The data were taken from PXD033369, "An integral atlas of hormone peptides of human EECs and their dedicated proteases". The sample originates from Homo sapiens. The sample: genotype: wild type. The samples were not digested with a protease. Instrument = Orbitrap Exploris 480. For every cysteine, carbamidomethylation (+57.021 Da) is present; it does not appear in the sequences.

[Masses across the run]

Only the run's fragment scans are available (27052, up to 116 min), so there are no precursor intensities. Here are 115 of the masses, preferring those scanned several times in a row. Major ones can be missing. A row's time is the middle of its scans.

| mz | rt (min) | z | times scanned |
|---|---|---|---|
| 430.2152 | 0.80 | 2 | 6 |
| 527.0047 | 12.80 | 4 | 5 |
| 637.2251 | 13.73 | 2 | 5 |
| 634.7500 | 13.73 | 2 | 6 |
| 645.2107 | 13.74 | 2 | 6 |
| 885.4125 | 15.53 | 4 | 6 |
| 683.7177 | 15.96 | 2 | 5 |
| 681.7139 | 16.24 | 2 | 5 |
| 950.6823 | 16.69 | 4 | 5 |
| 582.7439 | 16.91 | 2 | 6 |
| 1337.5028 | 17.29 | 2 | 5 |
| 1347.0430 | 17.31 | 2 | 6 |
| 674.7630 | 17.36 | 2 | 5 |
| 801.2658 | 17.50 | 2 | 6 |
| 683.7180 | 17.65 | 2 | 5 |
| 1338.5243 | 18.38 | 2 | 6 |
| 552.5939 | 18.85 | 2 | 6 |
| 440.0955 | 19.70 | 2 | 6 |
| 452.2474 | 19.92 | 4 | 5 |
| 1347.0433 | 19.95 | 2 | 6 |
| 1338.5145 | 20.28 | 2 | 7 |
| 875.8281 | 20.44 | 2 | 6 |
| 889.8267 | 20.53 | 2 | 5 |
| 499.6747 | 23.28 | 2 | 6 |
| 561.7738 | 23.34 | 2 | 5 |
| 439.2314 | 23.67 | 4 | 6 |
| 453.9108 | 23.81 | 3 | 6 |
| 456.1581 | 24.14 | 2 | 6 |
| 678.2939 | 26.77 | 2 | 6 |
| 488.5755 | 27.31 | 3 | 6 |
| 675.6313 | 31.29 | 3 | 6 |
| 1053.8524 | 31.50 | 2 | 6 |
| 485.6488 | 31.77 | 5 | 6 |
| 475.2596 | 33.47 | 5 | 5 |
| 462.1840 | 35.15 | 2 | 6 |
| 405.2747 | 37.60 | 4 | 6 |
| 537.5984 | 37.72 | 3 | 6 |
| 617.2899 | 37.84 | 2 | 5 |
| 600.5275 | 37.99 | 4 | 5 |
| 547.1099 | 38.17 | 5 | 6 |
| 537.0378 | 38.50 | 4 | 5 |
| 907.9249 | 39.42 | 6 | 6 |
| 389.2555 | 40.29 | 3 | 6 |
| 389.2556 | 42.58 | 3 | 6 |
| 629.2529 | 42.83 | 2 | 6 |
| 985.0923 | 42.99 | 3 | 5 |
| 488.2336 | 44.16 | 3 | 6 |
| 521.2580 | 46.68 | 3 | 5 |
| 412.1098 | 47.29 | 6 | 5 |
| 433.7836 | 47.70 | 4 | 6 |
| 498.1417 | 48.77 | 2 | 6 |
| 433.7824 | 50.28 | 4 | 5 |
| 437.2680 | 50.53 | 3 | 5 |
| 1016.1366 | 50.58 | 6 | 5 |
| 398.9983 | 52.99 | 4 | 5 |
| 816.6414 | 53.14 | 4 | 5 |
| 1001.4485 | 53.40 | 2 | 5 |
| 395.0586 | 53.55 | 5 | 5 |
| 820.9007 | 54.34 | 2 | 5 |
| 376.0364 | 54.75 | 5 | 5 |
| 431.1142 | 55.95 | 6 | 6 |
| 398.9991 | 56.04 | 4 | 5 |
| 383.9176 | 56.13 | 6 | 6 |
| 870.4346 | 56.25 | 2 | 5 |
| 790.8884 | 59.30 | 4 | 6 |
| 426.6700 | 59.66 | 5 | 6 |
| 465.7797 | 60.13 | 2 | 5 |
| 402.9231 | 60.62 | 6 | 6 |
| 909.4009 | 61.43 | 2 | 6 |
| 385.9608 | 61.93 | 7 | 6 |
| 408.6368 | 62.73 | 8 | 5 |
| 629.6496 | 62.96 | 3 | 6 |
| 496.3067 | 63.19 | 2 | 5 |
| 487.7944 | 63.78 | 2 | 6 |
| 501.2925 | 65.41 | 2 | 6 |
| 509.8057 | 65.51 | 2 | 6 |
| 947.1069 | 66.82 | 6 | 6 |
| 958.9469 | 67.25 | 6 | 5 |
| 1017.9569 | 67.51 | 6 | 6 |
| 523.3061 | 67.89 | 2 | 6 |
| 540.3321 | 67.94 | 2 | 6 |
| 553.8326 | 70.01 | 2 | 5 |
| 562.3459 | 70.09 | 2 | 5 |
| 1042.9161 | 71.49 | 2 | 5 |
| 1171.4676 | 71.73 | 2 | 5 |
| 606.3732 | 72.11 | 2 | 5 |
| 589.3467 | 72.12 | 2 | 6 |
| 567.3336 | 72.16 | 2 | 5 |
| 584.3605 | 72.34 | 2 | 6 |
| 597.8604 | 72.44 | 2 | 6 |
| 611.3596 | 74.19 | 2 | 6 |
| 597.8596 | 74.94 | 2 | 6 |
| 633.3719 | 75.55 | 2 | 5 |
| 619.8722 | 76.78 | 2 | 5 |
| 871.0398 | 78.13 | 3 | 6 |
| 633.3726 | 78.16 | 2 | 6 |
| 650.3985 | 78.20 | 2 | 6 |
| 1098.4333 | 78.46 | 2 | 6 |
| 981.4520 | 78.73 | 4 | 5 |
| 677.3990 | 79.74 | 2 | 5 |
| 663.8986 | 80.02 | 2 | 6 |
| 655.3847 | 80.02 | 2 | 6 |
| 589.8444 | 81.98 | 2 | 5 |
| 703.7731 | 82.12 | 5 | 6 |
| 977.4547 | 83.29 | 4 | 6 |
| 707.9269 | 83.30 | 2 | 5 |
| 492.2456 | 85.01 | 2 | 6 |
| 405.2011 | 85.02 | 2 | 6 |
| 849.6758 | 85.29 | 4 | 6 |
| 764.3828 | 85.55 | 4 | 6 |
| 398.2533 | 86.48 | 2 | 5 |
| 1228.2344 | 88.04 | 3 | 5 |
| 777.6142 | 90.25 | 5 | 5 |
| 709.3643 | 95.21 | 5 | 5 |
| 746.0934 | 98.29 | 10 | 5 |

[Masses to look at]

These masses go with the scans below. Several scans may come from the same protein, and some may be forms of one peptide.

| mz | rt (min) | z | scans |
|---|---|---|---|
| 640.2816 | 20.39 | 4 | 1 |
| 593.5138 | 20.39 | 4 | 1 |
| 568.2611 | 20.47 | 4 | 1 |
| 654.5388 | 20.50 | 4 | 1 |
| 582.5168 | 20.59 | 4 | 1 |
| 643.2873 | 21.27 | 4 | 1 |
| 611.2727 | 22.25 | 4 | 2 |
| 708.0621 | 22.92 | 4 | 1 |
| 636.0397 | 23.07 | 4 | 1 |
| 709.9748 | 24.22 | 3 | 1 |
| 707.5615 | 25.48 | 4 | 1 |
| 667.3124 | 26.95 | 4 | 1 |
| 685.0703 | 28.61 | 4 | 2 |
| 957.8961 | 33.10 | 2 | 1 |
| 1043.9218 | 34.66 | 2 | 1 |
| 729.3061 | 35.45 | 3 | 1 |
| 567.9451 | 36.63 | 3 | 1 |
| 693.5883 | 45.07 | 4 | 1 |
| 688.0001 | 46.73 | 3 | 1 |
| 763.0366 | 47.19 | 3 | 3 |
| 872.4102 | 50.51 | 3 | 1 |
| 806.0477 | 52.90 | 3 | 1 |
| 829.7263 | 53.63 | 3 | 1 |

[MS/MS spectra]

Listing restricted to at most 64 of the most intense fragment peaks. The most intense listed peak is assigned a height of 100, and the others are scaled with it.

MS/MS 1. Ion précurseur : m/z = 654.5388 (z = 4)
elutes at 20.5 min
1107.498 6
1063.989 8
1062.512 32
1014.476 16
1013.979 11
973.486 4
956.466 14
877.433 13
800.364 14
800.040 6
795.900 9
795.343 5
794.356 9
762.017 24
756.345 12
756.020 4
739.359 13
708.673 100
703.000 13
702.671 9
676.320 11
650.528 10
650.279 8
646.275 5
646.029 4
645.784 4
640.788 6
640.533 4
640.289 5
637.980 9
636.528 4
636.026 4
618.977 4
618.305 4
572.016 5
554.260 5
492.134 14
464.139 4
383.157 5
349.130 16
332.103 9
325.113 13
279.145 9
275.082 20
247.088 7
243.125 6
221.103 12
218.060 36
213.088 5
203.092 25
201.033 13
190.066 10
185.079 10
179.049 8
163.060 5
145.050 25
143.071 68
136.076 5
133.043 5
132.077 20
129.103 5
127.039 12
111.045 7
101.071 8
Match: GCNCPDGTYLNQKGECVRKAQC (0.99)
From: Mucin-6 (MUC6, Q6W4X9)
What each peak is:
* 101.071 = immonium Q
* 133.043 = immonium C(cam)
* 136.076 = immonium Y
* 179.049 = y1
* 190.066 = a2
* 213.088 = internal PD
* 218.060 = b2
* 247.088 = internal CN-CO
* 275.082 = internal CN
* 332.103 = b3
* 464.139 = a4
* 492.134 = b4
* 554.260 = y9++
* 618.305 = y10++
* 618.977 = y15+++
* 637.980 = y16+++
* 650.279 = precursor-NH3++++
* 650.528 = precursor-NH3++++ 13C
* 676.320 = y17+++
* 708.673 = y18+++
* 739.359 = y12++
* 762.017 = y19+++
* 795.900 = y13++
* 800.040 = y20+++
* 877.433 = y14++
* 956.466 = y16++
* 1013.979 = y17++
* 1014.476 = y17++ 13C
* 1062.512 = y18++
* 1107.498 = y9

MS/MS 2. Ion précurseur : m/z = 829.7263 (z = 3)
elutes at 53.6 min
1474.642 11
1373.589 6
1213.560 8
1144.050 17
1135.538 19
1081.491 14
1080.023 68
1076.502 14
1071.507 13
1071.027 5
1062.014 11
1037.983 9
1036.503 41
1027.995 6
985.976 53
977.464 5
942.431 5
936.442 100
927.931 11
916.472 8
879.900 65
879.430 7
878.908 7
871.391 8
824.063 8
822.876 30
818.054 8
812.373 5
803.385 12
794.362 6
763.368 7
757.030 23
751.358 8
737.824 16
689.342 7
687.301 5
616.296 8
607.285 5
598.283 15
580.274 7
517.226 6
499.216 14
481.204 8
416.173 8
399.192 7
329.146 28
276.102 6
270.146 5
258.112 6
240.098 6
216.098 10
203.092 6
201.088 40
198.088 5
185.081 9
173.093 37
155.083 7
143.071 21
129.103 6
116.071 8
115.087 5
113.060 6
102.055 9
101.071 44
Match: AEQSTVINGITCHCINGRLSCP (0.99)
From: Mucin-6 (MUC6, Q6W4X9)
What each peak is:
* 101.071 = immonium Q
* 102.055 = immonium E
* 116.071 = y1
* 173.093 = a2
* 198.088 = internal QS-H2O
* 201.088 = b2
* 216.098 = internal QS
* 240.098 = internal EQ-H2O
* 258.112 = internal EQ
* 276.102 = y2
* 329.146 = b3
* 499.216 = b5-H2O
* 517.226 = b5
* 598.283 = b6-H2O
* 607.285 = y10++
* 616.296 = b6
* 687.301 = y11++
* 689.342 = y6
* 737.824 = y12++
* 794.362 = y13++
* 803.385 = y7
* 822.876 = y14++
* 871.391 = y15-NH3++
* 879.900 = y15++
* 916.472 = y8
* 927.931 = y16-NH3++
* 936.442 = y16++
* 977.464 = y17-NH3++
* 985.976 = y17++
* 1027.995 = y18-NH3++
* 1036.503 = y18++
* 1071.507 = y19-NH3++
* 1076.502 = y9
* 1080.023 = y19++
* 1135.538 = y20-NH3++
* 1144.050 = y20++
* 1213.560 = y10
* 1373.589 = y11
* 1474.642 = y12

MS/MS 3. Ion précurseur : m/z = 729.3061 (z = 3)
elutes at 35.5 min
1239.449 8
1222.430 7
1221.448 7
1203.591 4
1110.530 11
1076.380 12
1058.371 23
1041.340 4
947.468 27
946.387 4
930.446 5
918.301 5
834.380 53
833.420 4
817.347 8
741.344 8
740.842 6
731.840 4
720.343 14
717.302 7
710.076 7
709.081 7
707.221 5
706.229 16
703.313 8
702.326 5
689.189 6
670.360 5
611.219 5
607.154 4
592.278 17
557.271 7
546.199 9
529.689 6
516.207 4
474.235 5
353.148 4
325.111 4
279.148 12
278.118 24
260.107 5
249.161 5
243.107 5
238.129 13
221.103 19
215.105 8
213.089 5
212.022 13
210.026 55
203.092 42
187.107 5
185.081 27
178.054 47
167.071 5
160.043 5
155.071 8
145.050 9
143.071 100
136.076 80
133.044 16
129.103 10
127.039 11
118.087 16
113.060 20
Match: VDGCNCPDGTYLNQKGECV (0.99)
From: Mucin-6 (MUC6, Q6W4X9)
What each peak is:
* 118.087 = y1
* 133.044 = immonium C(cam)
* 136.076 = immonium Y
* 187.107 = a2
* 213.089 = internal PD
* 215.105 = b2
* 243.107 = internal NQ
* 260.107 = y2-H2O
* 278.118 = y2
* 474.235 = y8++
* 546.199 = b5
* 592.278 = y5
* 702.326 = y6-H2O
* 703.313 = y6-NH3
* 706.229 = b6
* 720.343 = y6
* 731.840 = y13-H2O++
* 740.842 = y13++
* 741.344 = y13++ 13C
* 817.347 = y7-NH3
* 834.380 = y7
* 930.446 = y8-NH3
* 946.387 = b17-NH3++
* 947.468 = y8
* 1058.371 = b10-H2O
* 1076.380 = b10
* 1110.530 = y9
* 1222.430 = b11-NH3
* 1239.449 = b11

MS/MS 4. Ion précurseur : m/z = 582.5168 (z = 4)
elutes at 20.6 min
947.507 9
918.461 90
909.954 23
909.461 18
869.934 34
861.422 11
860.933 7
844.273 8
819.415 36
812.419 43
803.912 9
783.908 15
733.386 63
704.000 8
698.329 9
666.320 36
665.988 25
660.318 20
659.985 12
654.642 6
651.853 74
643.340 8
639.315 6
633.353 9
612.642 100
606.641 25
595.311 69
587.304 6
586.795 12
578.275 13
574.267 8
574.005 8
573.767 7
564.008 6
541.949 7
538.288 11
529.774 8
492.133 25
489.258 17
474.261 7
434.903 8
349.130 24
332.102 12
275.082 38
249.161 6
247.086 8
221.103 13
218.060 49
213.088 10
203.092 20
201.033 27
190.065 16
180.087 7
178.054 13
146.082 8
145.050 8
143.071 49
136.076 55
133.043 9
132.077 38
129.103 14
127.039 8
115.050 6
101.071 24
Relative to scan 1, the neutral mass is about 288.09 Da lighter. The peaks in common include that scan's b2, b3 and b4. Shifted by that mass, divided by the ion's charge: scan 1's y9 to 819.415 (y7 here), y10++ to 474.261 (y8++ here), y12++ to 595.311 (y10++ here), y13++ to 651.853 (y11++ here), y14++ to 733.386 (y12++ here).
Match: GCNCPDGTYLNQKGECVRKA (0.99)
From: Mucin-6 (MUC6, Q6W4X9)
What each peak is:
* 101.071 = immonium Q
* 133.043 = immonium C(cam)
* 136.076 = immonium Y
* 190.065 = a2
* 213.088 = internal PD
* 218.060 = b2
* 247.086 = internal CN-CO
* 275.082 = internal CN
* 332.102 = b3
* 434.903 = y11+++
* 474.261 = y8++
* 489.258 = y12+++
* 492.133 = b4
* 529.774 = y9-NH3++
* 538.288 = y9++
* 541.949 = y14+++
* 586.795 = y10-NH3++
* 595.311 = y10++
* 612.642 = y16+++
* 633.353 = y5
* 643.340 = y11-NH3++
* 651.853 = y11++
* 665.988 = y17+++
* 666.320 = y17+++ 13C
* 704.000 = y18+++
* 733.386 = y12++
* 783.908 = y13++
* 803.912 = y14-NH3++
* 812.419 = y14++
* 819.415 = y7
* 844.273 = b8-H2O
* 860.933 = y15-H2O++
* 861.422 = y15-NH3++
* 869.934 = y15++
* 909.461 = y16-H2O++
* 909.954 = y16-NH3++
* 918.461 = y16++
* 947.507 = y8

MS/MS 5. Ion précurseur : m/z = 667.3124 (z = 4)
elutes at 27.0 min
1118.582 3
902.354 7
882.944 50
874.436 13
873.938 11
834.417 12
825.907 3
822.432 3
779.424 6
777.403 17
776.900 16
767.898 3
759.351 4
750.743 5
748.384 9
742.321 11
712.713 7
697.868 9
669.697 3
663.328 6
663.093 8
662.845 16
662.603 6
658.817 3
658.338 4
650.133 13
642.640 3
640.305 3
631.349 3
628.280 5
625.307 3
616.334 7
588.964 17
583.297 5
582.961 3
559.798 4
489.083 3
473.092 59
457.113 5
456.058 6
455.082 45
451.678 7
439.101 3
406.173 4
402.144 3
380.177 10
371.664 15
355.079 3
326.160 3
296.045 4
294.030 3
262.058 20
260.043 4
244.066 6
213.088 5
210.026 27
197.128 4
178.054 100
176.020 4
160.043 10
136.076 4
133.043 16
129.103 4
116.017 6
Match: VPVDGCNCPDGTYLNQKGECVRK (0.90)
From: Mucin-6 (MUC6, Q6W4X9)
What each peak is:
* 129.103 = y1-H2O
* 133.043 = immonium C(cam)
* 136.076 = immonium Y
* 197.128 = b2
* 559.798 = y9++
* 588.964 = y15+++
* 616.334 = y10++
* 628.280 = b6
* 697.868 = y11++
* 742.321 = b7
* 748.384 = y6
* 767.898 = y13-H2O++
* 776.900 = y13++
* 777.403 = y13++ 13C
* 825.907 = y14-NH3++
* 834.417 = y14++
* 873.938 = y15-H2O++
* 874.436 = y15-NH3++
* 882.944 = y15++
* 902.354 = b8
* 1118.582 = y9

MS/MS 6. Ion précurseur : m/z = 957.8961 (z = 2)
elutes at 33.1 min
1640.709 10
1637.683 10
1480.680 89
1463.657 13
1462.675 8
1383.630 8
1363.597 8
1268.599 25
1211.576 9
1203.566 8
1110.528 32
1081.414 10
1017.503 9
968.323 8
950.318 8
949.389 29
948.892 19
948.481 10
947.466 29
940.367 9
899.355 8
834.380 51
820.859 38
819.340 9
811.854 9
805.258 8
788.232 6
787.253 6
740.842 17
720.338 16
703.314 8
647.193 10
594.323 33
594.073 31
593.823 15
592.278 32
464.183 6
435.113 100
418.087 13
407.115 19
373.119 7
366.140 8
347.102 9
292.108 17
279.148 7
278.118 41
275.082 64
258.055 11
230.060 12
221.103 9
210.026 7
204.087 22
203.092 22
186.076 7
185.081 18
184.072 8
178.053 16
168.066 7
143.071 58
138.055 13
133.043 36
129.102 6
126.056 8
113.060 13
Relative to scan 3, the neutral mass is about 271.12 Da lighter. Shared peaks include that scan's y2, y5, y6, y7, y8, y9 and y13++. Moved by the same mass: scan 3's b5 to 275.082 (b2 here), b6 to 435.113 (b3 here), b10 to 805.258 (b7 here), b11 to 968.323 (b8 here).
Match: CNCPDGTYLNQKGECV (0.99)
From: Mucin-6 (MUC6, Q6W4X9)
What each peak is:
* 133.043 = a1
* 258.055 = b2-NH3
* 275.082 = b2
* 278.118 = y2
* 347.102 = internal GEC
* 373.119 = internal CPD
* 407.115 = a3
* 418.087 = b3-NH3
* 435.113 = b3
* 464.183 = y4
* 592.278 = y5
* 647.193 = b5
* 703.314 = y6-NH3
* 720.338 = y6
* 740.842 = y13++
* 787.253 = b7-H2O
* 788.232 = b7-NH3
* 805.258 = b7
* 811.854 = y14-H2O++
* 819.340 = b14++
* 820.859 = y14++
* 834.380 = y7
* 899.355 = b15++
* 947.466 = y8
* 948.892 = precursor-H2O++
* 949.389 = precursor-NH3++
* 950.318 = b8-H2O
* 968.323 = b8
* 1081.414 = b9
* 1110.528 = y9
* 1211.576 = y10
* 1268.599 = y11
* 1383.630 = y12
* 1462.675 = y13-H2O
* 1463.657 = y13-NH3
* 1480.680 = y13
* 1637.683 = b14
* 1640.709 = y14

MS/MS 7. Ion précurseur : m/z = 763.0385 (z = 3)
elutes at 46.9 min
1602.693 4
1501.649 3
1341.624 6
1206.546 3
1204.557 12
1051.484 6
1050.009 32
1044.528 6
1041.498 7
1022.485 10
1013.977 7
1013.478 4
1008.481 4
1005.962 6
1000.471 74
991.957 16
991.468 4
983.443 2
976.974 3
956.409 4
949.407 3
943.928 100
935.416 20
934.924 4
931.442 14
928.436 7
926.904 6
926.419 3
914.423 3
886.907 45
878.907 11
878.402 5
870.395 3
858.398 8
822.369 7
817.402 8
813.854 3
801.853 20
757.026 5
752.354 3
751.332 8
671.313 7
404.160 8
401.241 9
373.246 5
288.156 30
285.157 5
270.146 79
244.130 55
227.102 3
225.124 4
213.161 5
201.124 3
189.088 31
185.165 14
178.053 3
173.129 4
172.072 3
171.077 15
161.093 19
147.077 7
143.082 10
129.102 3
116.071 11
Match: STVINGITCHCINGRLSCPQ (0.90)
From: Mucin-6 (MUC6, Q6W4X9)
What each peak is:
* 147.077 = y1
* 161.093 = a2
* 171.077 = b2-H2O
* 172.072 = internal NG
* 173.129 = internal TV-CO
* 185.165 = internal VI-CO
* 189.088 = b2
* 201.124 = internal TV
* 213.161 = internal VI
* 227.102 = y2-NH3
* 244.130 = y2
* 270.146 = b3-H2O
* 285.157 = internal ING
* 288.156 = b3
* 373.246 = a4
* 401.241 = b4
* 404.160 = y3
* 671.313 = y11++
* 751.332 = y12++
* 757.026 = precursor-H2O+++
* 801.853 = y13++
* 817.402 = y7
* 858.398 = y14++
* 878.402 = y15-NH3++
* 878.907 = y15-NH3++ 13C
* 886.907 = y15++
* 914.423 = y8-NH3
* 931.442 = y8
* 934.924 = y16-H2O++
* 935.416 = y16-NH3++
* 943.928 = y16++
* 991.468 = y17-H2O++
* 991.957 = y17-NH3++
* 1000.471 = y17++
* 1013.478 = b18-H2O++
* 1013.977 = b18-NH3++
* 1022.485 = b18++
* 1041.498 = y18-NH3++
* 1044.528 = y9
* 1050.009 = y18++
* 1204.557 = y10
* 1341.624 = y11
* 1501.649 = y12
* 1602.693 = y13

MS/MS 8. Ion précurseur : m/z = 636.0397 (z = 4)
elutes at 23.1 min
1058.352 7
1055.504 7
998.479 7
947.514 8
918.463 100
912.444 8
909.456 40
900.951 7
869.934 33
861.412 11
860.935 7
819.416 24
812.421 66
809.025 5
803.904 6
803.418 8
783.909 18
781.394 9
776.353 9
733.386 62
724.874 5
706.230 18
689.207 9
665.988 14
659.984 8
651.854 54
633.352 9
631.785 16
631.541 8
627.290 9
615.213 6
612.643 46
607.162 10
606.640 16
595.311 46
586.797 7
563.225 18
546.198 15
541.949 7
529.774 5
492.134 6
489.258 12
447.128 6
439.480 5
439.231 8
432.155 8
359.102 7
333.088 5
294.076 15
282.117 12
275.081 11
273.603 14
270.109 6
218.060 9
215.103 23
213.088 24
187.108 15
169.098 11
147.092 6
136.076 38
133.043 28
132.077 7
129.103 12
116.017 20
Relative to scan 4, this peptide measures about 214.09 Da heavier. The peaks in common include that scan's y12+++, y13++, y14++, y14+++, y15++, y16++, y16+++ and y17+++. Shifted by that mass: scan 4's b2 to 432.155 (b4 here), b3 to 546.198 (b5 here), b4 to 706.230 (b6 here).
Match: VDGCNCPDGTYLNQKGECVRKA (0.99)
From: Mucin-6 (MUC6, Q6W4X9)
What each peak is:
* 133.043 = immonium C(cam)
* 136.076 = immonium Y
* 187.108 = a2
* 213.088 = internal PD
* 215.103 = b2
* 218.060 = internal GC
* 270.109 = internal PDG
* 275.081 = internal CN
* 333.088 = internal DGC
* 432.155 = b4
* 447.128 = internal DGCN
* 489.258 = y12+++
* 492.134 = internal GCNC
* 529.774 = y9-NH3++
* 541.949 = y14+++
* 546.198 = b5
* 586.797 = y10-NH3++
* 595.311 = y10++
* 612.643 = y16+++
* 631.541 = precursor-H2O++++
* 631.785 = precursor-NH3++++
* 633.352 = y5
* 651.854 = y11++
* 665.988 = y17+++
* 689.207 = b6-NH3
* 706.230 = b6
* 724.874 = y12-NH3++
* 733.386 = y12++
* 776.353 = y20+++
* 783.909 = y13++
* 803.418 = y14-H2O++
* 803.904 = y14-NH3++
* 812.421 = y14++
* 819.416 = y7
* 860.935 = y15-H2O++
* 869.934 = y15++
* 909.456 = y16-H2O++
* 918.463 = y16++
* 947.514 = y8
* 998.479 = y17++
* 1055.504 = y18++

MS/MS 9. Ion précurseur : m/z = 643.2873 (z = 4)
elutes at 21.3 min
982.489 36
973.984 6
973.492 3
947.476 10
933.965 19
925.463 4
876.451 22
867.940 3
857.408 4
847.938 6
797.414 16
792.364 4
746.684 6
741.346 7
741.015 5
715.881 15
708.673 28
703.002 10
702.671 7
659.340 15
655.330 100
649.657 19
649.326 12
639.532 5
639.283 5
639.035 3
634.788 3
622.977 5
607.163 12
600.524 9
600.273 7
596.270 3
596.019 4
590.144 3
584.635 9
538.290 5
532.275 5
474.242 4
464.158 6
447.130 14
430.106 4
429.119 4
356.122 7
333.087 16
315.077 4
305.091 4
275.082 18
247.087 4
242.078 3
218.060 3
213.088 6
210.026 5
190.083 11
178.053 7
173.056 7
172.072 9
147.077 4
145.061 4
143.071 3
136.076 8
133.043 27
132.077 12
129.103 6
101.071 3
Match: DGCNCPDGTYLNQKGECVRKAQ (0.99)
From: Mucin-6 (MUC6, Q6W4X9)
What each peak is:
* 101.071 = immonium Q
* 133.043 = immonium C(cam)
* 136.076 = immonium Y
* 145.061 = a2
* 147.077 = y1
* 173.056 = b2
* 213.088 = internal PD
* 218.060 = internal GC
* 247.087 = internal CN-CO
* 275.082 = internal CN
* 305.091 = a3
* 315.077 = b3-H2O
* 333.087 = b3
* 429.119 = b4-H2O
* 430.106 = b4-NH3
* 447.130 = b4
* 474.242 = y8++
* 538.290 = y9++
* 584.635 = y15+++
* 600.273 = y20++++
* 600.524 = y20++++ 13C
* 607.163 = b5
* 622.977 = y16+++
* 639.035 = precursor-NH3++++
* 639.283 = precursor-NH3++++ 13C
* 639.532 = precursor-NH3++++ 13C2
* 655.330 = y17+++
* 659.340 = y11++
* 708.673 = y18+++
* 715.881 = y12++
* 746.684 = y19+++
* 797.414 = y13++
* 847.938 = y14++
* 867.940 = y15-NH3++
* 876.451 = y15++
* 933.965 = y16++
* 947.476 = y8
* 973.492 = y17-H2O++
* 973.984 = y17-NH3++
* 982.489 = y17++

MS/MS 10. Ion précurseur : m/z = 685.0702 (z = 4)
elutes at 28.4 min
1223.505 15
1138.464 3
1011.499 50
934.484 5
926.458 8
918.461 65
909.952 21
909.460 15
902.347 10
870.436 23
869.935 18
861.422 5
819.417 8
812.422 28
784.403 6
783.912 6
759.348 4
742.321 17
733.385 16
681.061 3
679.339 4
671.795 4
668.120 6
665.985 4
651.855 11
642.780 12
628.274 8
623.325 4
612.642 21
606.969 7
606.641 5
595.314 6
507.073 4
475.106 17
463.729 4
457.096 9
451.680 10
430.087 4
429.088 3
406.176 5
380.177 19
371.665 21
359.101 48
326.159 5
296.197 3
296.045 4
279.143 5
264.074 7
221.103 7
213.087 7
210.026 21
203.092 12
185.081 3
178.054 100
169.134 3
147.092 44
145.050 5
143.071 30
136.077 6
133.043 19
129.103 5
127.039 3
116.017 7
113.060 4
Compared with scan 5, this peptide measures about 71.03 Da heavier. The peaks in common include scan 5's b6, b7 and b8. Moved by the same mass, divided by the ion's charge: that scan's y6 to 819.417 (y7 here), y9++ to 595.314 (y10++ here), y10++ to 651.855 (y11++ here), y11++ to 733.385 (y12++ here), y13++ to 812.422 (y14++ here).
Match: VPVDGCNCPDGTYLNQKGECVRKA (0.90)
From: Mucin-6 (MUC6, Q6W4X9)
What each peak is:
* 133.043 = immonium C(cam)
* 136.077 = immonium Y
* 169.134 = a2
* 296.197 = b3
* 595.314 = y10++
* 612.642 = y16+++
* 628.274 = b6
* 651.855 = y11++
* 665.985 = y17+++
* 733.385 = y12++
* 742.321 = b7
* 783.912 = y13++
* 812.422 = y14++
* 819.417 = y7
* 861.422 = y15-NH3++
* 869.935 = y15++
* 870.436 = y15++ 13C
* 902.347 = b8
* 909.460 = y16-H2O++
* 909.952 = y16-NH3++
* 918.461 = y16++

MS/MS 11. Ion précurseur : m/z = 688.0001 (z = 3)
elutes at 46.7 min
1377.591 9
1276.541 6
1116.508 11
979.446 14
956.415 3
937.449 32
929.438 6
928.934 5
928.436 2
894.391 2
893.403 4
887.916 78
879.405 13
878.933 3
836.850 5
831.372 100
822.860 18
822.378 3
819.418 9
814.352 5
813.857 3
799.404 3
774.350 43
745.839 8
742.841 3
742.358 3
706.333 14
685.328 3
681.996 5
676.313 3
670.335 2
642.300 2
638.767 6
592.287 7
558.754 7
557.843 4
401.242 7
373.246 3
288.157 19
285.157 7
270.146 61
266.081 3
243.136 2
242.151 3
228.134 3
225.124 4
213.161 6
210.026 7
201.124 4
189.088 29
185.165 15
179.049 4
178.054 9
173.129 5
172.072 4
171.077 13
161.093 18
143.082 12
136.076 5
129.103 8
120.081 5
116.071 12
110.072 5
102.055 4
Relative to scan 7, the neutral mass is about 225.12 Da lighter. Shared peaks include scan 7's b2, b3 and b4. Shifted by that mass: scan 7's y3 to 179.049 (y1 here), y7 to 592.287 (y5 here), y8 to 706.333 (y6 here), y9 to 819.418 (y7 here), y10 to 979.446 (y8 here).
Match: STVINGITCHCINGRLSC (0.90)
From: Mucin-6 (MUC6, Q6W4X9)
What each peak is:
* 110.072 = immonium H
* 161.093 = a2
* 171.077 = b2-H2O
* 172.072 = internal NG
* 173.129 = internal TV-CO
* 179.049 = y1
* 185.165 = internal VI-CO
* 189.088 = b2
* 201.124 = internal TV
* 213.161 = internal VI
* 228.134 = internal IN
* 266.081 = y2
* 270.146 = b3-H2O
* 285.157 = internal ING
* 288.157 = b3
* 373.246 = a4
* 401.242 = b4
* 558.754 = y9++
* 592.287 = y5
* 638.767 = y10++
* 681.996 = precursor-H2O+++
* 706.333 = y6
* 745.839 = y12++
* 774.350 = y13++
* 819.418 = y7
* 822.860 = y14-NH3++
* 831.372 = y14++
* 879.405 = y15-NH3++
* 887.916 = y15++
* 928.436 = y16-H2O++
* 928.934 = y16-NH3++
* 929.438 = b9-NH3
* 937.449 = y16++
* 979.446 = y8
* 1116.508 = y9
* 1276.541 = y10
* 1377.591 = y11

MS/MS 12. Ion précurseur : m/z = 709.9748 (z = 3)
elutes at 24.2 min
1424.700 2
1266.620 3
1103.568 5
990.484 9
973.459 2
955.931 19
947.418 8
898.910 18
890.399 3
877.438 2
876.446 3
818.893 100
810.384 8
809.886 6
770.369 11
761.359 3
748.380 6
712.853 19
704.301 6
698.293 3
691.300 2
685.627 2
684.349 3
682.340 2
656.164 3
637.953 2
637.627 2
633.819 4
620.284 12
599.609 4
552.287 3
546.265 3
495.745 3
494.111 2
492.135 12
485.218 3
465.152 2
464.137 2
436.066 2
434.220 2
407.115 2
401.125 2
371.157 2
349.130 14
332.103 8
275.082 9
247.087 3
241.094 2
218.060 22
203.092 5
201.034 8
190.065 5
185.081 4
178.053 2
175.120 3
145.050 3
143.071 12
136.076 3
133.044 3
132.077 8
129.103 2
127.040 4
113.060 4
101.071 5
Compared with scan 4, the neutral mass is about 199.14 Da lighter. Recurring here: that scan's b2, b3 and b4. Moved by the same mass, divided by the ion's charge: scan 4's y5 to 434.220 (y3 here), y7 to 620.284 (y5 here), y8 to 748.380 (y6 here), y10++ to 495.745 (y8++ here), y11++ to 552.287 (y9++ here).
Match: GCNCPDGTYLNQKGECVR (0.99)
From: Mucin-6 (MUC6, Q6W4X9)
What each peak is:
* 101.071 = immonium Q
* 133.044 = immonium C(cam)
* 136.076 = immonium Y
* 175.120 = y1
* 190.065 = a2
* 218.060 = b2
* 247.087 = internal CN-CO
* 275.082 = internal CN
* 332.103 = b3
* 371.157 = internal PDGT
* 434.220 = y3
* 464.137 = a4
* 492.135 = b4
* 495.745 = y8++
* 552.287 = y9++
* 599.609 = y15+++
* 620.284 = y5
* 633.819 = y10++
* 637.627 = y16+++
* 684.349 = y11++
* 704.301 = precursor-NH3+++
* 712.853 = y12++
* 748.380 = y6
* 761.359 = y13-H2O++
* 770.369 = y13++
* 809.886 = y14-H2O++
* 810.384 = y14-NH3++
* 818.893 = y14++
* 876.446 = y7
* 890.399 = y15-NH3++
* 898.910 = y15++
* 947.418 = y16-NH3++
* 955.931 = y16++
* 973.459 = y8-NH3
* 990.484 = y8
* 1103.568 = y9
* 1266.620 = y10
* 1424.700 = y12

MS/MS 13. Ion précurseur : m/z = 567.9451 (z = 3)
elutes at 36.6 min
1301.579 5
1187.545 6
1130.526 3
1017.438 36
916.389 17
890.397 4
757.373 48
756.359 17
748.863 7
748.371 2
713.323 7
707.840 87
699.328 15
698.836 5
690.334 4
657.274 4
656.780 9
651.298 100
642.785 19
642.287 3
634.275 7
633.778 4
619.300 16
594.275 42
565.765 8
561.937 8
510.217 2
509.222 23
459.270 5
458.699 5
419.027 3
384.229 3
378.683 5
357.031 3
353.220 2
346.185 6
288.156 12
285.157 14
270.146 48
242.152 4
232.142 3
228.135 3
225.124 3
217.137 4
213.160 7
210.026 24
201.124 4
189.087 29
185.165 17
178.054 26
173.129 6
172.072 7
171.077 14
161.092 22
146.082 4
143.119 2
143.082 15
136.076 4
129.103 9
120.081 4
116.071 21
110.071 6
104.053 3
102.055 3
Against scan 11, the neutral mass is about 360.16 Da lighter. The peaks in common include that scan's b2 and b3. Moved by the same mass, divided by the ion's charge: scan 11's y9 to 756.359 (y6 here), y10 to 916.389 (y7 here), y11 to 1017.438 (y8 here), y12++ to 565.765 (y9++ here), y13++ to 594.275 (y10++ here).
Match: STVINGITCHCINGR (0.99)
From: Mucin-6 (MUC6, Q6W4X9)
What each peak is:
* 110.071 = immonium H
* 161.092 = a2
* 171.077 = b2-H2O
* 172.072 = internal NG
* 173.129 = internal TV-CO
* 185.165 = internal VI-CO
* 189.087 = b2
* 201.124 = internal TV
* 213.160 = internal VI
* 228.135 = internal IN
* 232.142 = y2
* 270.146 = b3-H2O
* 285.157 = internal ING
* 288.156 = b3
* 346.185 = y3
* 378.683 = y6++
* 458.699 = y7++
* 459.270 = y4
* 509.222 = y8++
* 561.937 = precursor-H2O+++
* 565.765 = y9++
* 594.275 = y10++
* 619.300 = y5
* 642.287 = y11-H2O++
* 642.785 = y11-NH3++
* 651.298 = y11++
* 698.836 = y12-H2O++
* 699.328 = y12-NH3++
* 707.840 = y12++
* 748.371 = y13-H2O++
* 748.863 = y13-NH3++
* 756.359 = y6
* 757.373 = y13++
* 916.389 = y7
* 1017.438 = y8
* 1130.526 = y9
* 1187.545 = y10
* 1301.579 = y11

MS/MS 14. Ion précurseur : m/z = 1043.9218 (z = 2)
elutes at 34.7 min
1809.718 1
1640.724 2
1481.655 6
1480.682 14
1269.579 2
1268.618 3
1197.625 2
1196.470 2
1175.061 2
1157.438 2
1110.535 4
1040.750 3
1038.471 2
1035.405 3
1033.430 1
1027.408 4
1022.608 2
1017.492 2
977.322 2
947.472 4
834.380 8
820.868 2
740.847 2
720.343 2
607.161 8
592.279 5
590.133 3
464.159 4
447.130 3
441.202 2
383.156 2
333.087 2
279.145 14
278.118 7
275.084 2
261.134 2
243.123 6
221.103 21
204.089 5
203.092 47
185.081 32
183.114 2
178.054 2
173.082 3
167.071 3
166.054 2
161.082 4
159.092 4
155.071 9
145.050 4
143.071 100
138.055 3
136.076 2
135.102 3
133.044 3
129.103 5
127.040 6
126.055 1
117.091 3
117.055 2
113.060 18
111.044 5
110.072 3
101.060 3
Compared with scan 3, the neutral mass is about 99.07 Da lighter. The peaks in common include that scan's y2, y5, y6, y7, y8, y9 and y13++. Moved by the same mass: scan 3's b5 to 447.130 (b4 here), b6 to 607.161 (b5 here), b10 to 977.322 (b9 here).
Match: DGCNCPDGTYLNQKGECV (0.99)
From: Mucin-6 (MUC6, Q6W4X9)
What each peak is:
* 133.044 = immonium C(cam)
* 136.076 = immonium Y
* 278.118 = y2
* 333.087 = b3
* 447.130 = b4
* 590.133 = b5-NH3
* 592.279 = y5
* 607.161 = b5
* 720.343 = y6
* 740.847 = y13++
* 820.868 = y14++
* 834.380 = y7
* 947.472 = y8
* 977.322 = b9
* 1035.405 = precursor-NH3++
* 1110.535 = y9
* 1268.618 = y11
* 1480.682 = y13
* 1640.724 = y14
* 1809.718 = b16

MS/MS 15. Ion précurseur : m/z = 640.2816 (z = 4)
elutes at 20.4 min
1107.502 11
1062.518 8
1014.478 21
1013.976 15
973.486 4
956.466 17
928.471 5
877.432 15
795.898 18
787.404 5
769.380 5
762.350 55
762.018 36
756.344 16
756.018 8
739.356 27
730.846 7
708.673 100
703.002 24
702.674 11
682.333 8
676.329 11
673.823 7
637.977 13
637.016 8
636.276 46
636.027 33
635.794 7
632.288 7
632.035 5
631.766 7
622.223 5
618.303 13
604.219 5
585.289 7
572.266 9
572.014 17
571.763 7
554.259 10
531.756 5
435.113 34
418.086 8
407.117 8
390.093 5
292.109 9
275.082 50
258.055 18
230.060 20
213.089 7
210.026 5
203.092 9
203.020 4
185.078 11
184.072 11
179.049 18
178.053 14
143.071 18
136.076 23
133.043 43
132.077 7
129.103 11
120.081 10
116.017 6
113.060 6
Compared with scan 1, the neutral mass is about 57.03 Da lighter. Recurring here: that scan's y14++, y16++, y16+++, y17++, y17+++, y18++, y18+++ and y19+++. Shifted by that mass: scan 1's b3 to 275.082 (b2 here), b4 to 435.113 (b3 here).
Match: CNCPDGTYLNQKGECVRKAQC (0.99)
From: Mucin-6 (MUC6, Q6W4X9)
What each peak is:
* 133.043 = a1
* 136.076 = immonium Y
* 179.049 = y1
* 213.089 = internal PD
* 258.055 = b2-NH3
* 275.082 = b2
* 407.117 = a3
* 418.086 = b3-NH3
* 435.113 = b3
* 531.756 = y18++++
* 554.259 = y9++
* 571.763 = y19++++
* 572.014 = y19++++ 13C
* 572.266 = y19++++ 13C2
* 585.289 = y14+++
* 618.303 = y10++
* 636.027 = precursor-NH3++++
* 636.276 = precursor-NH3++++ 13C
* 637.977 = y16+++
* 673.823 = y11-NH3++
* 676.329 = y17+++
* 682.333 = y11++
* 708.673 = y18+++
* 730.846 = y12-NH3++
* 739.356 = y12++
* 762.018 = y19+++
* 762.350 = y19+++ 13C
* 795.898 = y13++
* 877.432 = y14++
* 956.466 = y16++
* 1013.976 = y17++
* 1014.478 = y17++ 13C
* 1062.518 = y18++
* 1107.502 = y9

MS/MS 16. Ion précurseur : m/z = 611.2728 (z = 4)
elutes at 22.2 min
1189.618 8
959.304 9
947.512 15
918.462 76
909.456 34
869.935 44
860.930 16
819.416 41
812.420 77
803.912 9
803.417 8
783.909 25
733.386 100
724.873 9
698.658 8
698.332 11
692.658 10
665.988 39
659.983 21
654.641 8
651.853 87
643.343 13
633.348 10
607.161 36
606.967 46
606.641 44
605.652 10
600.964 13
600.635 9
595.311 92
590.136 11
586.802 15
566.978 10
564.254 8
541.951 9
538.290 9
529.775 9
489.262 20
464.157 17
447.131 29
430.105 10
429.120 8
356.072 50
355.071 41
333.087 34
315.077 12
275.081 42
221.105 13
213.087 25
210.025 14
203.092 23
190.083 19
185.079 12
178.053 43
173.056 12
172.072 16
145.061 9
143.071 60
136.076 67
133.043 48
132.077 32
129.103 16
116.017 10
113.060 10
Compared with scan 8, the neutral mass is about 99.07 Da lighter. Recurring here: scan 8's y12++, y12+++, y13++, y14++, y14+++, y15++, y16++ and y17+++. Moved by the same mass: scan 8's b4 to 333.087 (b3 here), b5 to 447.131 (b4 here), b6 to 607.161 (b5 here).
Match: DGCNCPDGTYLNQKGECVRKA (0.99)
From: Mucin-6 (MUC6, Q6W4X9)
What each peak is:
* 133.043 = immonium C(cam)
* 136.076 = immonium Y
* 145.061 = a2
* 173.056 = b2
* 213.087 = internal PD
* 275.081 = internal CN
* 315.077 = b3-H2O
* 333.087 = b3
* 429.120 = b4-H2O
* 430.105 = b4-NH3
* 447.131 = b4
* 489.262 = y12+++
* 529.775 = y9-NH3++
* 538.290 = y9++
* 541.951 = y14+++
* 586.802 = y10-NH3++
* 590.136 = b5-NH3
* 595.311 = y10++
* 607.161 = b5
* 633.348 = y5
* 643.343 = y11-NH3++
* 651.853 = y11++
* 665.988 = y17+++
* 724.873 = y12-NH3++
* 733.386 = y12++
* 783.909 = y13++
* 803.417 = y14-H2O++
* 803.912 = y14-NH3++
* 812.420 = y14++
* 819.416 = y7
* 860.930 = y15-H2O++
* 869.935 = y15++
* 909.456 = y16-H2O++
* 918.462 = y16++
* 947.512 = y8
* 959.304 = b9-H2O
* 1189.618 = y10

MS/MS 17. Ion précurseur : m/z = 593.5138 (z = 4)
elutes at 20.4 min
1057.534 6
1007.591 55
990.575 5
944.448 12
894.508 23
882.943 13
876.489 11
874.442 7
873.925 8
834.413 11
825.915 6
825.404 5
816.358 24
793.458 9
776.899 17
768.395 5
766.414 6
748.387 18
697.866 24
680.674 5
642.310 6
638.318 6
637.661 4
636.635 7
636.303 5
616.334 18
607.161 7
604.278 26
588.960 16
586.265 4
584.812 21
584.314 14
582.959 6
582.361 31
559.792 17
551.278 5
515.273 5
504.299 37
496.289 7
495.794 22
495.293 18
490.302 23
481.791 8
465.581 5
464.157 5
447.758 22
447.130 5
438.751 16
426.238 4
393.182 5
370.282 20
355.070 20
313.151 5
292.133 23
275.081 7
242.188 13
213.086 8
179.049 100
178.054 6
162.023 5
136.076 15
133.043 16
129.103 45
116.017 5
Against scan 16, this peptide measures about 71.04 Da lighter. Shared peaks include scan 16's b4 and b5. Shifted by that mass, divided by the ion's charge: that scan's y7 to 748.387 (y6 here), y10++ to 559.792 (y9++ here), y11++ to 616.334 (y10++ here), y12++ to 697.866 (y11++ here), y12+++ to 465.581 (y11+++ here).
Match: DGCNCPDGTYLNQKGECVRK (0.90)
From: Mucin-6 (MUC6, Q6W4X9)
What each peak is:
* 129.103 = y1-H2O
* 133.043 = immonium C(cam)
* 136.076 = immonium Y
* 447.130 = b4
* 465.581 = y11+++
* 551.278 = y9-NH3++
* 559.792 = y9++
* 588.960 = y15+++
* 607.161 = b5
* 616.334 = y10++
* 642.310 = y16+++
* 697.866 = y11++
* 748.387 = y6
* 768.395 = y13-NH3++
* 776.899 = y13++
* 825.404 = y14-H2O++
* 834.413 = y14++
* 882.943 = y15++

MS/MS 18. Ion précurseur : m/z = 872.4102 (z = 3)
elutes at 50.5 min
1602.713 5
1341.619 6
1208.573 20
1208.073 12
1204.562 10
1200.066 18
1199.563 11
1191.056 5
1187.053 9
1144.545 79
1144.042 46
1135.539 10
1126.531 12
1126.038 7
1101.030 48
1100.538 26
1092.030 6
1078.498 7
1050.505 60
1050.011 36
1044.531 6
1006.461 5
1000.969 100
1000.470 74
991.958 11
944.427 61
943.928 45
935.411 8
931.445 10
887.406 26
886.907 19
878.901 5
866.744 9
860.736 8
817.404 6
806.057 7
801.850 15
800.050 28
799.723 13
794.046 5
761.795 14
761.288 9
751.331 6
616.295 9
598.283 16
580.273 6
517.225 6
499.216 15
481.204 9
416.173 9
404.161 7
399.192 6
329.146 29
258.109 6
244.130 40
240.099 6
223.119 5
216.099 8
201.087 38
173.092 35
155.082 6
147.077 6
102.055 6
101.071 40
Relative to scan 2, the neutral mass is about 128.05 Da heavier. Shared peaks include scan 2's b2, b3, b5 and b6. Moved by the same mass: scan 2's y1 to 244.130 (y2 here), y2 to 404.161 (y3 here), y6 to 817.404 (y7 here), y7 to 931.445 (y8 here), y8 to 1044.531 (y9 here).
Match: AEQSTVINGITCHCINGRLSCPQ (0.99)
From: Mucin-6 (MUC6, Q6W4X9)
What each peak is:
* 101.071 = immonium Q
* 102.055 = immonium E
* 147.077 = y1
* 173.092 = a2
* 201.087 = b2
* 216.099 = internal QS
* 240.099 = internal EQ-H2O
* 244.130 = y2
* 258.109 = internal EQ
* 329.146 = b3
* 404.161 = y3
* 416.173 = b4
* 499.216 = b5-H2O
* 517.225 = b5
* 598.283 = b6-H2O
* 616.295 = b6
* 751.331 = y12++
* 801.850 = y13++
* 817.404 = y7
* 866.744 = precursor-NH3+++
* 886.907 = y15++
* 887.406 = y15++ 13C
* 931.445 = y8
* 935.411 = y16-NH3++
* 943.928 = y16++
* 944.427 = y16++ 13C
* 991.958 = y17-NH3++
* 1000.470 = y17++
* 1000.969 = y17++ 13C
* 1044.531 = y9
* 1050.011 = y18++
* 1050.505 = y18++ 13C
* 1100.538 = y19++
* 1135.539 = y20-NH3++
* 1144.042 = y20++
* 1144.545 = y20++ 13C
* 1199.563 = y21-NH3++
* 1200.066 = y21-NH3++ 13C
* 1204.562 = y10
* 1208.073 = y21++
* 1208.573 = y21++ 13C
* 1341.619 = y11
* 1602.713 = y13

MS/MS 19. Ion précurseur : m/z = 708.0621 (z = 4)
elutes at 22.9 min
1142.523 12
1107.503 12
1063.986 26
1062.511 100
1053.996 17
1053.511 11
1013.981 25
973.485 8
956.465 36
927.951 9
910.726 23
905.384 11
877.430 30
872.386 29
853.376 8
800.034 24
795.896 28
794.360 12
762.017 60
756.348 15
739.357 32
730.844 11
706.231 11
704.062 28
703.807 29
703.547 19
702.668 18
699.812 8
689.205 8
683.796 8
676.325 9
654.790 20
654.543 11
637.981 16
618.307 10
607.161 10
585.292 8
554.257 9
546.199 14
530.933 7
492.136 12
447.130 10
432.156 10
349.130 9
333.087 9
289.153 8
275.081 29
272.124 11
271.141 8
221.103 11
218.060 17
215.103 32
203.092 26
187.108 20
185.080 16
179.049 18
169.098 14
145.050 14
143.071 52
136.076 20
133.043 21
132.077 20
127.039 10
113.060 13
Against scan 1, this peptide measures about 214.09 Da heavier. Shared peaks include that scan's y14++, y16++, y16+++, y17++, y17+++, y18++, y19+++ and y20+++. Moved by the same mass: scan 1's b2 to 432.156 (b4 here), b3 to 546.199 (b5 here), b4 to 706.231 (b6 here).
Match: VDGCNCPDGTYLNQKGECVRKAQC (0.99)
From: Mucin-6 (MUC6, Q6W4X9)
What each peak is:
* 133.043 = immonium C(cam)
* 136.076 = immonium Y
* 179.049 = y1
* 187.108 = a2
* 215.103 = b2
* 218.060 = internal GC
* 272.124 = b3
* 275.081 = internal CN
* 333.087 = internal DGC
* 432.156 = b4
* 447.130 = internal DGCN
* 492.136 = internal GCNC
* 530.933 = y13+++
* 546.199 = b5
* 554.257 = y9++
* 585.292 = y14+++
* 618.307 = y10++
* 637.981 = y16+++
* 654.543 = y22++++
* 654.790 = y22++++ 13C
* 676.325 = y17+++
* 689.205 = b6-NH3
* 703.807 = precursor-NH3++++
* 704.062 = precursor-NH3++++ 13C
* 706.231 = b6
* 730.844 = y12-NH3++
* 739.357 = y12++
* 762.017 = y19+++
* 795.896 = y13++
* 800.034 = y20+++
* 853.376 = y21+++
* 872.386 = y22+++
* 877.430 = y14++
* 910.726 = y23+++
* 927.951 = y15++
* 956.465 = y16++
* 1013.981 = y17++
* 1053.511 = y18-H2O++
* 1053.996 = y18-NH3++
* 1062.511 = y18++
* 1107.503 = y9
* 1142.523 = y19++

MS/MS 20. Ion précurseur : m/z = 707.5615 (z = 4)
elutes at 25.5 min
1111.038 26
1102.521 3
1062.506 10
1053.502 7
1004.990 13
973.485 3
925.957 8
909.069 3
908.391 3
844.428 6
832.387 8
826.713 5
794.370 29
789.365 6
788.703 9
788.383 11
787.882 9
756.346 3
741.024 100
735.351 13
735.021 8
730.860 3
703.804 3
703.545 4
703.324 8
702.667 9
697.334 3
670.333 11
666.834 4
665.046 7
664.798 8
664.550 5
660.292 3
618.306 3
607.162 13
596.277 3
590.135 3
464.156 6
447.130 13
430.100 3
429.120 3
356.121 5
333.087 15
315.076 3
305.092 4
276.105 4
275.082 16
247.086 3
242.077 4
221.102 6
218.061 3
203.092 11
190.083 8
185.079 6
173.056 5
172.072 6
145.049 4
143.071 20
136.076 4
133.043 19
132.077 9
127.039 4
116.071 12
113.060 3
Relative to scan 9, the neutral mass is about 257.10 Da heavier. Recurring here: that scan's b2, b3, b4 and b5. Shifted by that mass, divided by the ion's charge: that scan's y9++ to 666.834 (y11++ here), y11++ to 787.882 (y13++ here), y12++ to 844.428 (y14++ here), y13++ to 925.957 (y15++ here), y15++ to 1004.990 (y17++ here).
Match: DGCNCPDGTYLNQKGECVRKAQCP (0.99)
From: Mucin-6 (MUC6, Q6W4X9)
What each peak is:
* 116.071 = y1
* 133.043 = immonium C(cam)
* 136.076 = immonium Y
* 173.056 = b2
* 218.061 = internal GC
* 247.086 = internal CN-CO
* 275.082 = internal CN
* 276.105 = y2
* 305.092 = a3
* 315.076 = b3-H2O
* 333.087 = b3
* 429.120 = b4-H2O
* 430.100 = b4-NH3
* 447.130 = b4
* 590.135 = b5-NH3
* 607.162 = b5
* 664.550 = y22++++
* 664.798 = y22++++ 13C
* 665.046 = y22++++ 13C2
* 666.834 = y11++
* 670.333 = y17+++
* 730.860 = y12++
* 741.024 = y19+++
* 787.882 = y13++
* 788.383 = y13++ 13C
* 794.370 = y20+++
* 832.387 = y21+++
* 844.428 = y14++
* 925.957 = y15++
* 1004.990 = y17++
* 1053.502 = y18-H2O++
* 1062.506 = y18++
* 1102.521 = y19-NH3++
* 1111.038 = y19++

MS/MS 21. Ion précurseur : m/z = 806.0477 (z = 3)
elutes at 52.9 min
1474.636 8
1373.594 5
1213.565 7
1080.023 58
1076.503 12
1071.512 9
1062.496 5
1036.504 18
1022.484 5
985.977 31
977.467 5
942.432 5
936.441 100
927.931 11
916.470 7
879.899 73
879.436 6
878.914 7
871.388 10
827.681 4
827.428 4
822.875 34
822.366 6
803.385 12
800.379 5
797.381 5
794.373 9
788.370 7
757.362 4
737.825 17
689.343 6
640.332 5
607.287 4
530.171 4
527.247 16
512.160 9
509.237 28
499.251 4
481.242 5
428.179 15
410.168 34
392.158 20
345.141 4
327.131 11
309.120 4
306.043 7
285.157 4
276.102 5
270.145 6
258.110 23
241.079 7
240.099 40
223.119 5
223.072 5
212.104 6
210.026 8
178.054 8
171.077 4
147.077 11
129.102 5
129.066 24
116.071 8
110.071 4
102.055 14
Against scan 2, the neutral mass is about 71.04 Da lighter. Shared peaks include that scan's y12++, y13++, y14++, y15++, y16++, y17++, y18++ and y19++. Shifted by that mass: that scan's b3 to 258.110 (b2 here).
Match: EQSTVINGITCHCINGRLSCP (0.99)
From: Mucin-6 (MUC6, Q6W4X9)
What each peak is:
* 102.055 = a1
* 110.071 = immonium H
* 116.071 = y1
* 240.099 = b2-H2O
* 258.110 = b2
* 276.102 = y2
* 285.157 = internal ING
* 327.131 = b3-H2O
* 345.141 = b3
* 428.179 = b4-H2O
* 527.247 = b5-H2O
* 607.287 = y10++
* 640.332 = b6-H2O
* 689.343 = y6
* 737.825 = y12++
* 794.373 = y13++
* 800.379 = precursor-NH3+++
* 803.385 = y7
* 822.875 = y14++
* 871.388 = y15-NH3++
* 879.899 = y15++
* 916.470 = y8
* 927.931 = y16-NH3++
* 936.441 = y16++
* 977.467 = y17-NH3++
* 985.977 = y17++
* 1036.504 = y18++
* 1071.512 = y19-NH3++
* 1076.503 = y9
* 1080.023 = y19++
* 1213.565 = y10
* 1373.594 = y11
* 1474.636 = y12

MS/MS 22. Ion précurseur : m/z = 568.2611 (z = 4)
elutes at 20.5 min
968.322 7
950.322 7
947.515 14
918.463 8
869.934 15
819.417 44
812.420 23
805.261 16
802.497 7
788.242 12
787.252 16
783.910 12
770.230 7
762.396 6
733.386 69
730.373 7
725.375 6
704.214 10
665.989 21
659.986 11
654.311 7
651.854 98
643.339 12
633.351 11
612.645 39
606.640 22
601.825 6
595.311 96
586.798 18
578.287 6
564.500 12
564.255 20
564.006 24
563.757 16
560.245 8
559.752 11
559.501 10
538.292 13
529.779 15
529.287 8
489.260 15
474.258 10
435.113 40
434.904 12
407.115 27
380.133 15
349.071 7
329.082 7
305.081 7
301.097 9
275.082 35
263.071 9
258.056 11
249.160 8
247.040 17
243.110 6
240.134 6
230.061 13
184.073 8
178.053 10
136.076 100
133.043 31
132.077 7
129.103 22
Against scan 4, this peptide measures about 57.02 Da lighter. Shared peaks include that scan's y12++, y12+++, y13++, y14++, y15++, y16++, y16+++ and y17+++. Shifted by that mass: that scan's b3 to 275.082 (b2 here), b4 to 435.113 (b3 here).
Match: CNCPDGTYLNQKGECVRKA (0.99)
From: Mucin-6 (MUC6, Q6W4X9)
What each peak is:
* 133.043 = a1
* 136.076 = immonium Y
* 243.110 = internal NQ
* 258.056 = b2-NH3
* 275.082 = b2
* 407.115 = a3
* 434.904 = y11+++
* 435.113 = b3
* 474.258 = y8++
* 489.260 = y12+++
* 529.287 = y9-H2O++
* 529.779 = y9-NH3++
* 538.292 = y9++
* 563.757 = precursor-H2O++++
* 564.006 = precursor-NH3++++
* 564.255 = precursor-NH3++++ 13C
* 586.798 = y10-NH3++
* 595.311 = y10++
* 612.645 = y16+++
* 633.351 = y5
* 643.339 = y11-NH3++
* 651.854 = y11++
* 665.989 = y17+++
* 704.214 = b6
* 733.386 = y12++
* 762.396 = y6
* 783.910 = y13++
* 787.252 = b7-H2O
* 788.242 = b7-NH3
* 805.261 = b7
* 812.420 = y14++
* 819.417 = y7
* 869.934 = y15++
* 918.463 = y16++
* 947.515 = y8
* 950.322 = b8-H2O
* 968.322 = b8

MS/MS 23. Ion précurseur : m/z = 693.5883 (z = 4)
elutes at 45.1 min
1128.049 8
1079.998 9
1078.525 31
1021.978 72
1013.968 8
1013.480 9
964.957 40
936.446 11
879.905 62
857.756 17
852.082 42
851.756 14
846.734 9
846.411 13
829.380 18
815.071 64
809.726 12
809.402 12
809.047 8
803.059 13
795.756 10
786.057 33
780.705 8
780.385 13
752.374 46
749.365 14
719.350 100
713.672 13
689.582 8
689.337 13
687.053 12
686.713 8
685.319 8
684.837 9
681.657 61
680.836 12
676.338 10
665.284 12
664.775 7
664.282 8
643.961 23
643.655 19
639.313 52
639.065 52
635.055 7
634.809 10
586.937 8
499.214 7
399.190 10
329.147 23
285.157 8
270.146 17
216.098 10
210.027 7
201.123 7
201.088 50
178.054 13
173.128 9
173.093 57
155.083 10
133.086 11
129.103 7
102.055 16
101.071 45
Compared with scan 18, the neutral mass is about 156.12 Da heavier. The peaks in common include that scan's b2 and b3. Shifted by that mass, divided by the ion's charge: scan 18's y12++ to 829.380 (y13++ here), y13++ to 879.905 (y14++ here), y15++ to 964.957 (y16++ here), y16++ to 1021.978 (y17++ here), y17++ to 1078.525 (y18++ here).
Match: AEQSTVINGITCHCINGRLSCPQR (0.99)
From: Mucin-6 (MUC6, Q6W4X9)
What each peak is:
* 101.071 = immonium Q
* 102.055 = immonium E
* 173.093 = a2
* 173.128 = internal TV-CO
* 201.088 = b2
* 201.123 = internal TV
* 216.098 = internal QS
* 285.157 = internal ING
* 329.147 = b3
* 499.214 = b5-H2O
* 586.937 = y14+++
* 680.836 = y11++
* 681.657 = y17+++
* 689.337 = precursor-NH3++++
* 689.582 = precursor-NH3++++ 13C
* 719.350 = y18+++
* 749.365 = y12++
* 752.374 = y19+++
* 786.057 = y20+++
* 815.071 = y21+++
* 829.380 = y13++
* 857.756 = y22+++
* 879.905 = y14++
* 936.446 = y15++
* 964.957 = y16++
* 1021.978 = y17++
* 1078.525 = y18++
* 1128.049 = y19++

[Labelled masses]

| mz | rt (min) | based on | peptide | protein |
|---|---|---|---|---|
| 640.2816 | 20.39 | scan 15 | CNCPDGTYLNQKGECVRKAQC | MUC6 |
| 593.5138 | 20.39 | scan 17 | DGCNCPDGTYLNQKGECVRK | MUC6 |
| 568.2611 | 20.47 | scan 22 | CNCPDGTYLNQKGECVRKA | MUC6 |
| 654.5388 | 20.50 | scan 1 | GCNCPDGTYLNQKGECVRKAQC | MUC6 |
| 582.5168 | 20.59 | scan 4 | GCNCPDGTYLNQKGECVRKA | MUC6 |
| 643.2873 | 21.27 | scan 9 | DGCNCPDGTYLNQKGECVRKAQ | MUC6 |
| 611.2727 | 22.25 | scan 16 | DGCNCPDGTYLNQKGECVRKA | MUC6 |
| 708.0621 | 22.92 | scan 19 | VDGCNCPDGTYLNQKGECVRKAQC | MUC6 |
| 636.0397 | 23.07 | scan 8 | VDGCNCPDGTYLNQKGECVRKA | MUC6 |
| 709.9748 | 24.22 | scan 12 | GCNCPDGTYLNQKGECVR | MUC6 |
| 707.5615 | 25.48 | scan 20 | DGCNCPDGTYLNQKGECVRKAQCP | MUC6 |
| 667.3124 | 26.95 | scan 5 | VPVDGCNCPDGTYLNQKGECVRK | MUC6 |
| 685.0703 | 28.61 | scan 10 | VPVDGCNCPDGTYLNQKGECVRKA | MUC6 |
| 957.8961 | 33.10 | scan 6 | CNCPDGTYLNQKGECV | MUC6 |
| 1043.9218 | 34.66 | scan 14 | DGCNCPDGTYLNQKGECV | MUC6 |
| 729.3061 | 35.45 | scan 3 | VDGCNCPDGTYLNQKGECV | MUC6 |
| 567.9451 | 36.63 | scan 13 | STVINGITCHCINGR | MUC6 |
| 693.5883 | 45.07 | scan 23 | AEQSTVINGITCHCINGRLSCPQR | MUC6 |
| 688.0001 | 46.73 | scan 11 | STVINGITCHCINGRLSC | MUC6 |
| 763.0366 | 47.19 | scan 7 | STVINGITCHCINGRLSCPQ | MUC6 |
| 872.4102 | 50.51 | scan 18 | AEQSTVINGITCHCINGRLSCPQ | MUC6 |
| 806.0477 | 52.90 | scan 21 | EQSTVINGITCHCINGRLSCP | MUC6 |
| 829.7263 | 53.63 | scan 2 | AEQSTVINGITCHCINGRLSCP | MUC6 |

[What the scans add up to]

- Scans 1, 2, 3, 4, 5, 6, 7, 8, 9, 10, 11, 12, 13, 14, 15, 16, 17, 18, 19, 20, 21, 22 and 23: 23 peptides of Mucin-6 (MUC6, Q6W4X9). These scans cover residues 696-722 and 733-756 of its 2439 residues.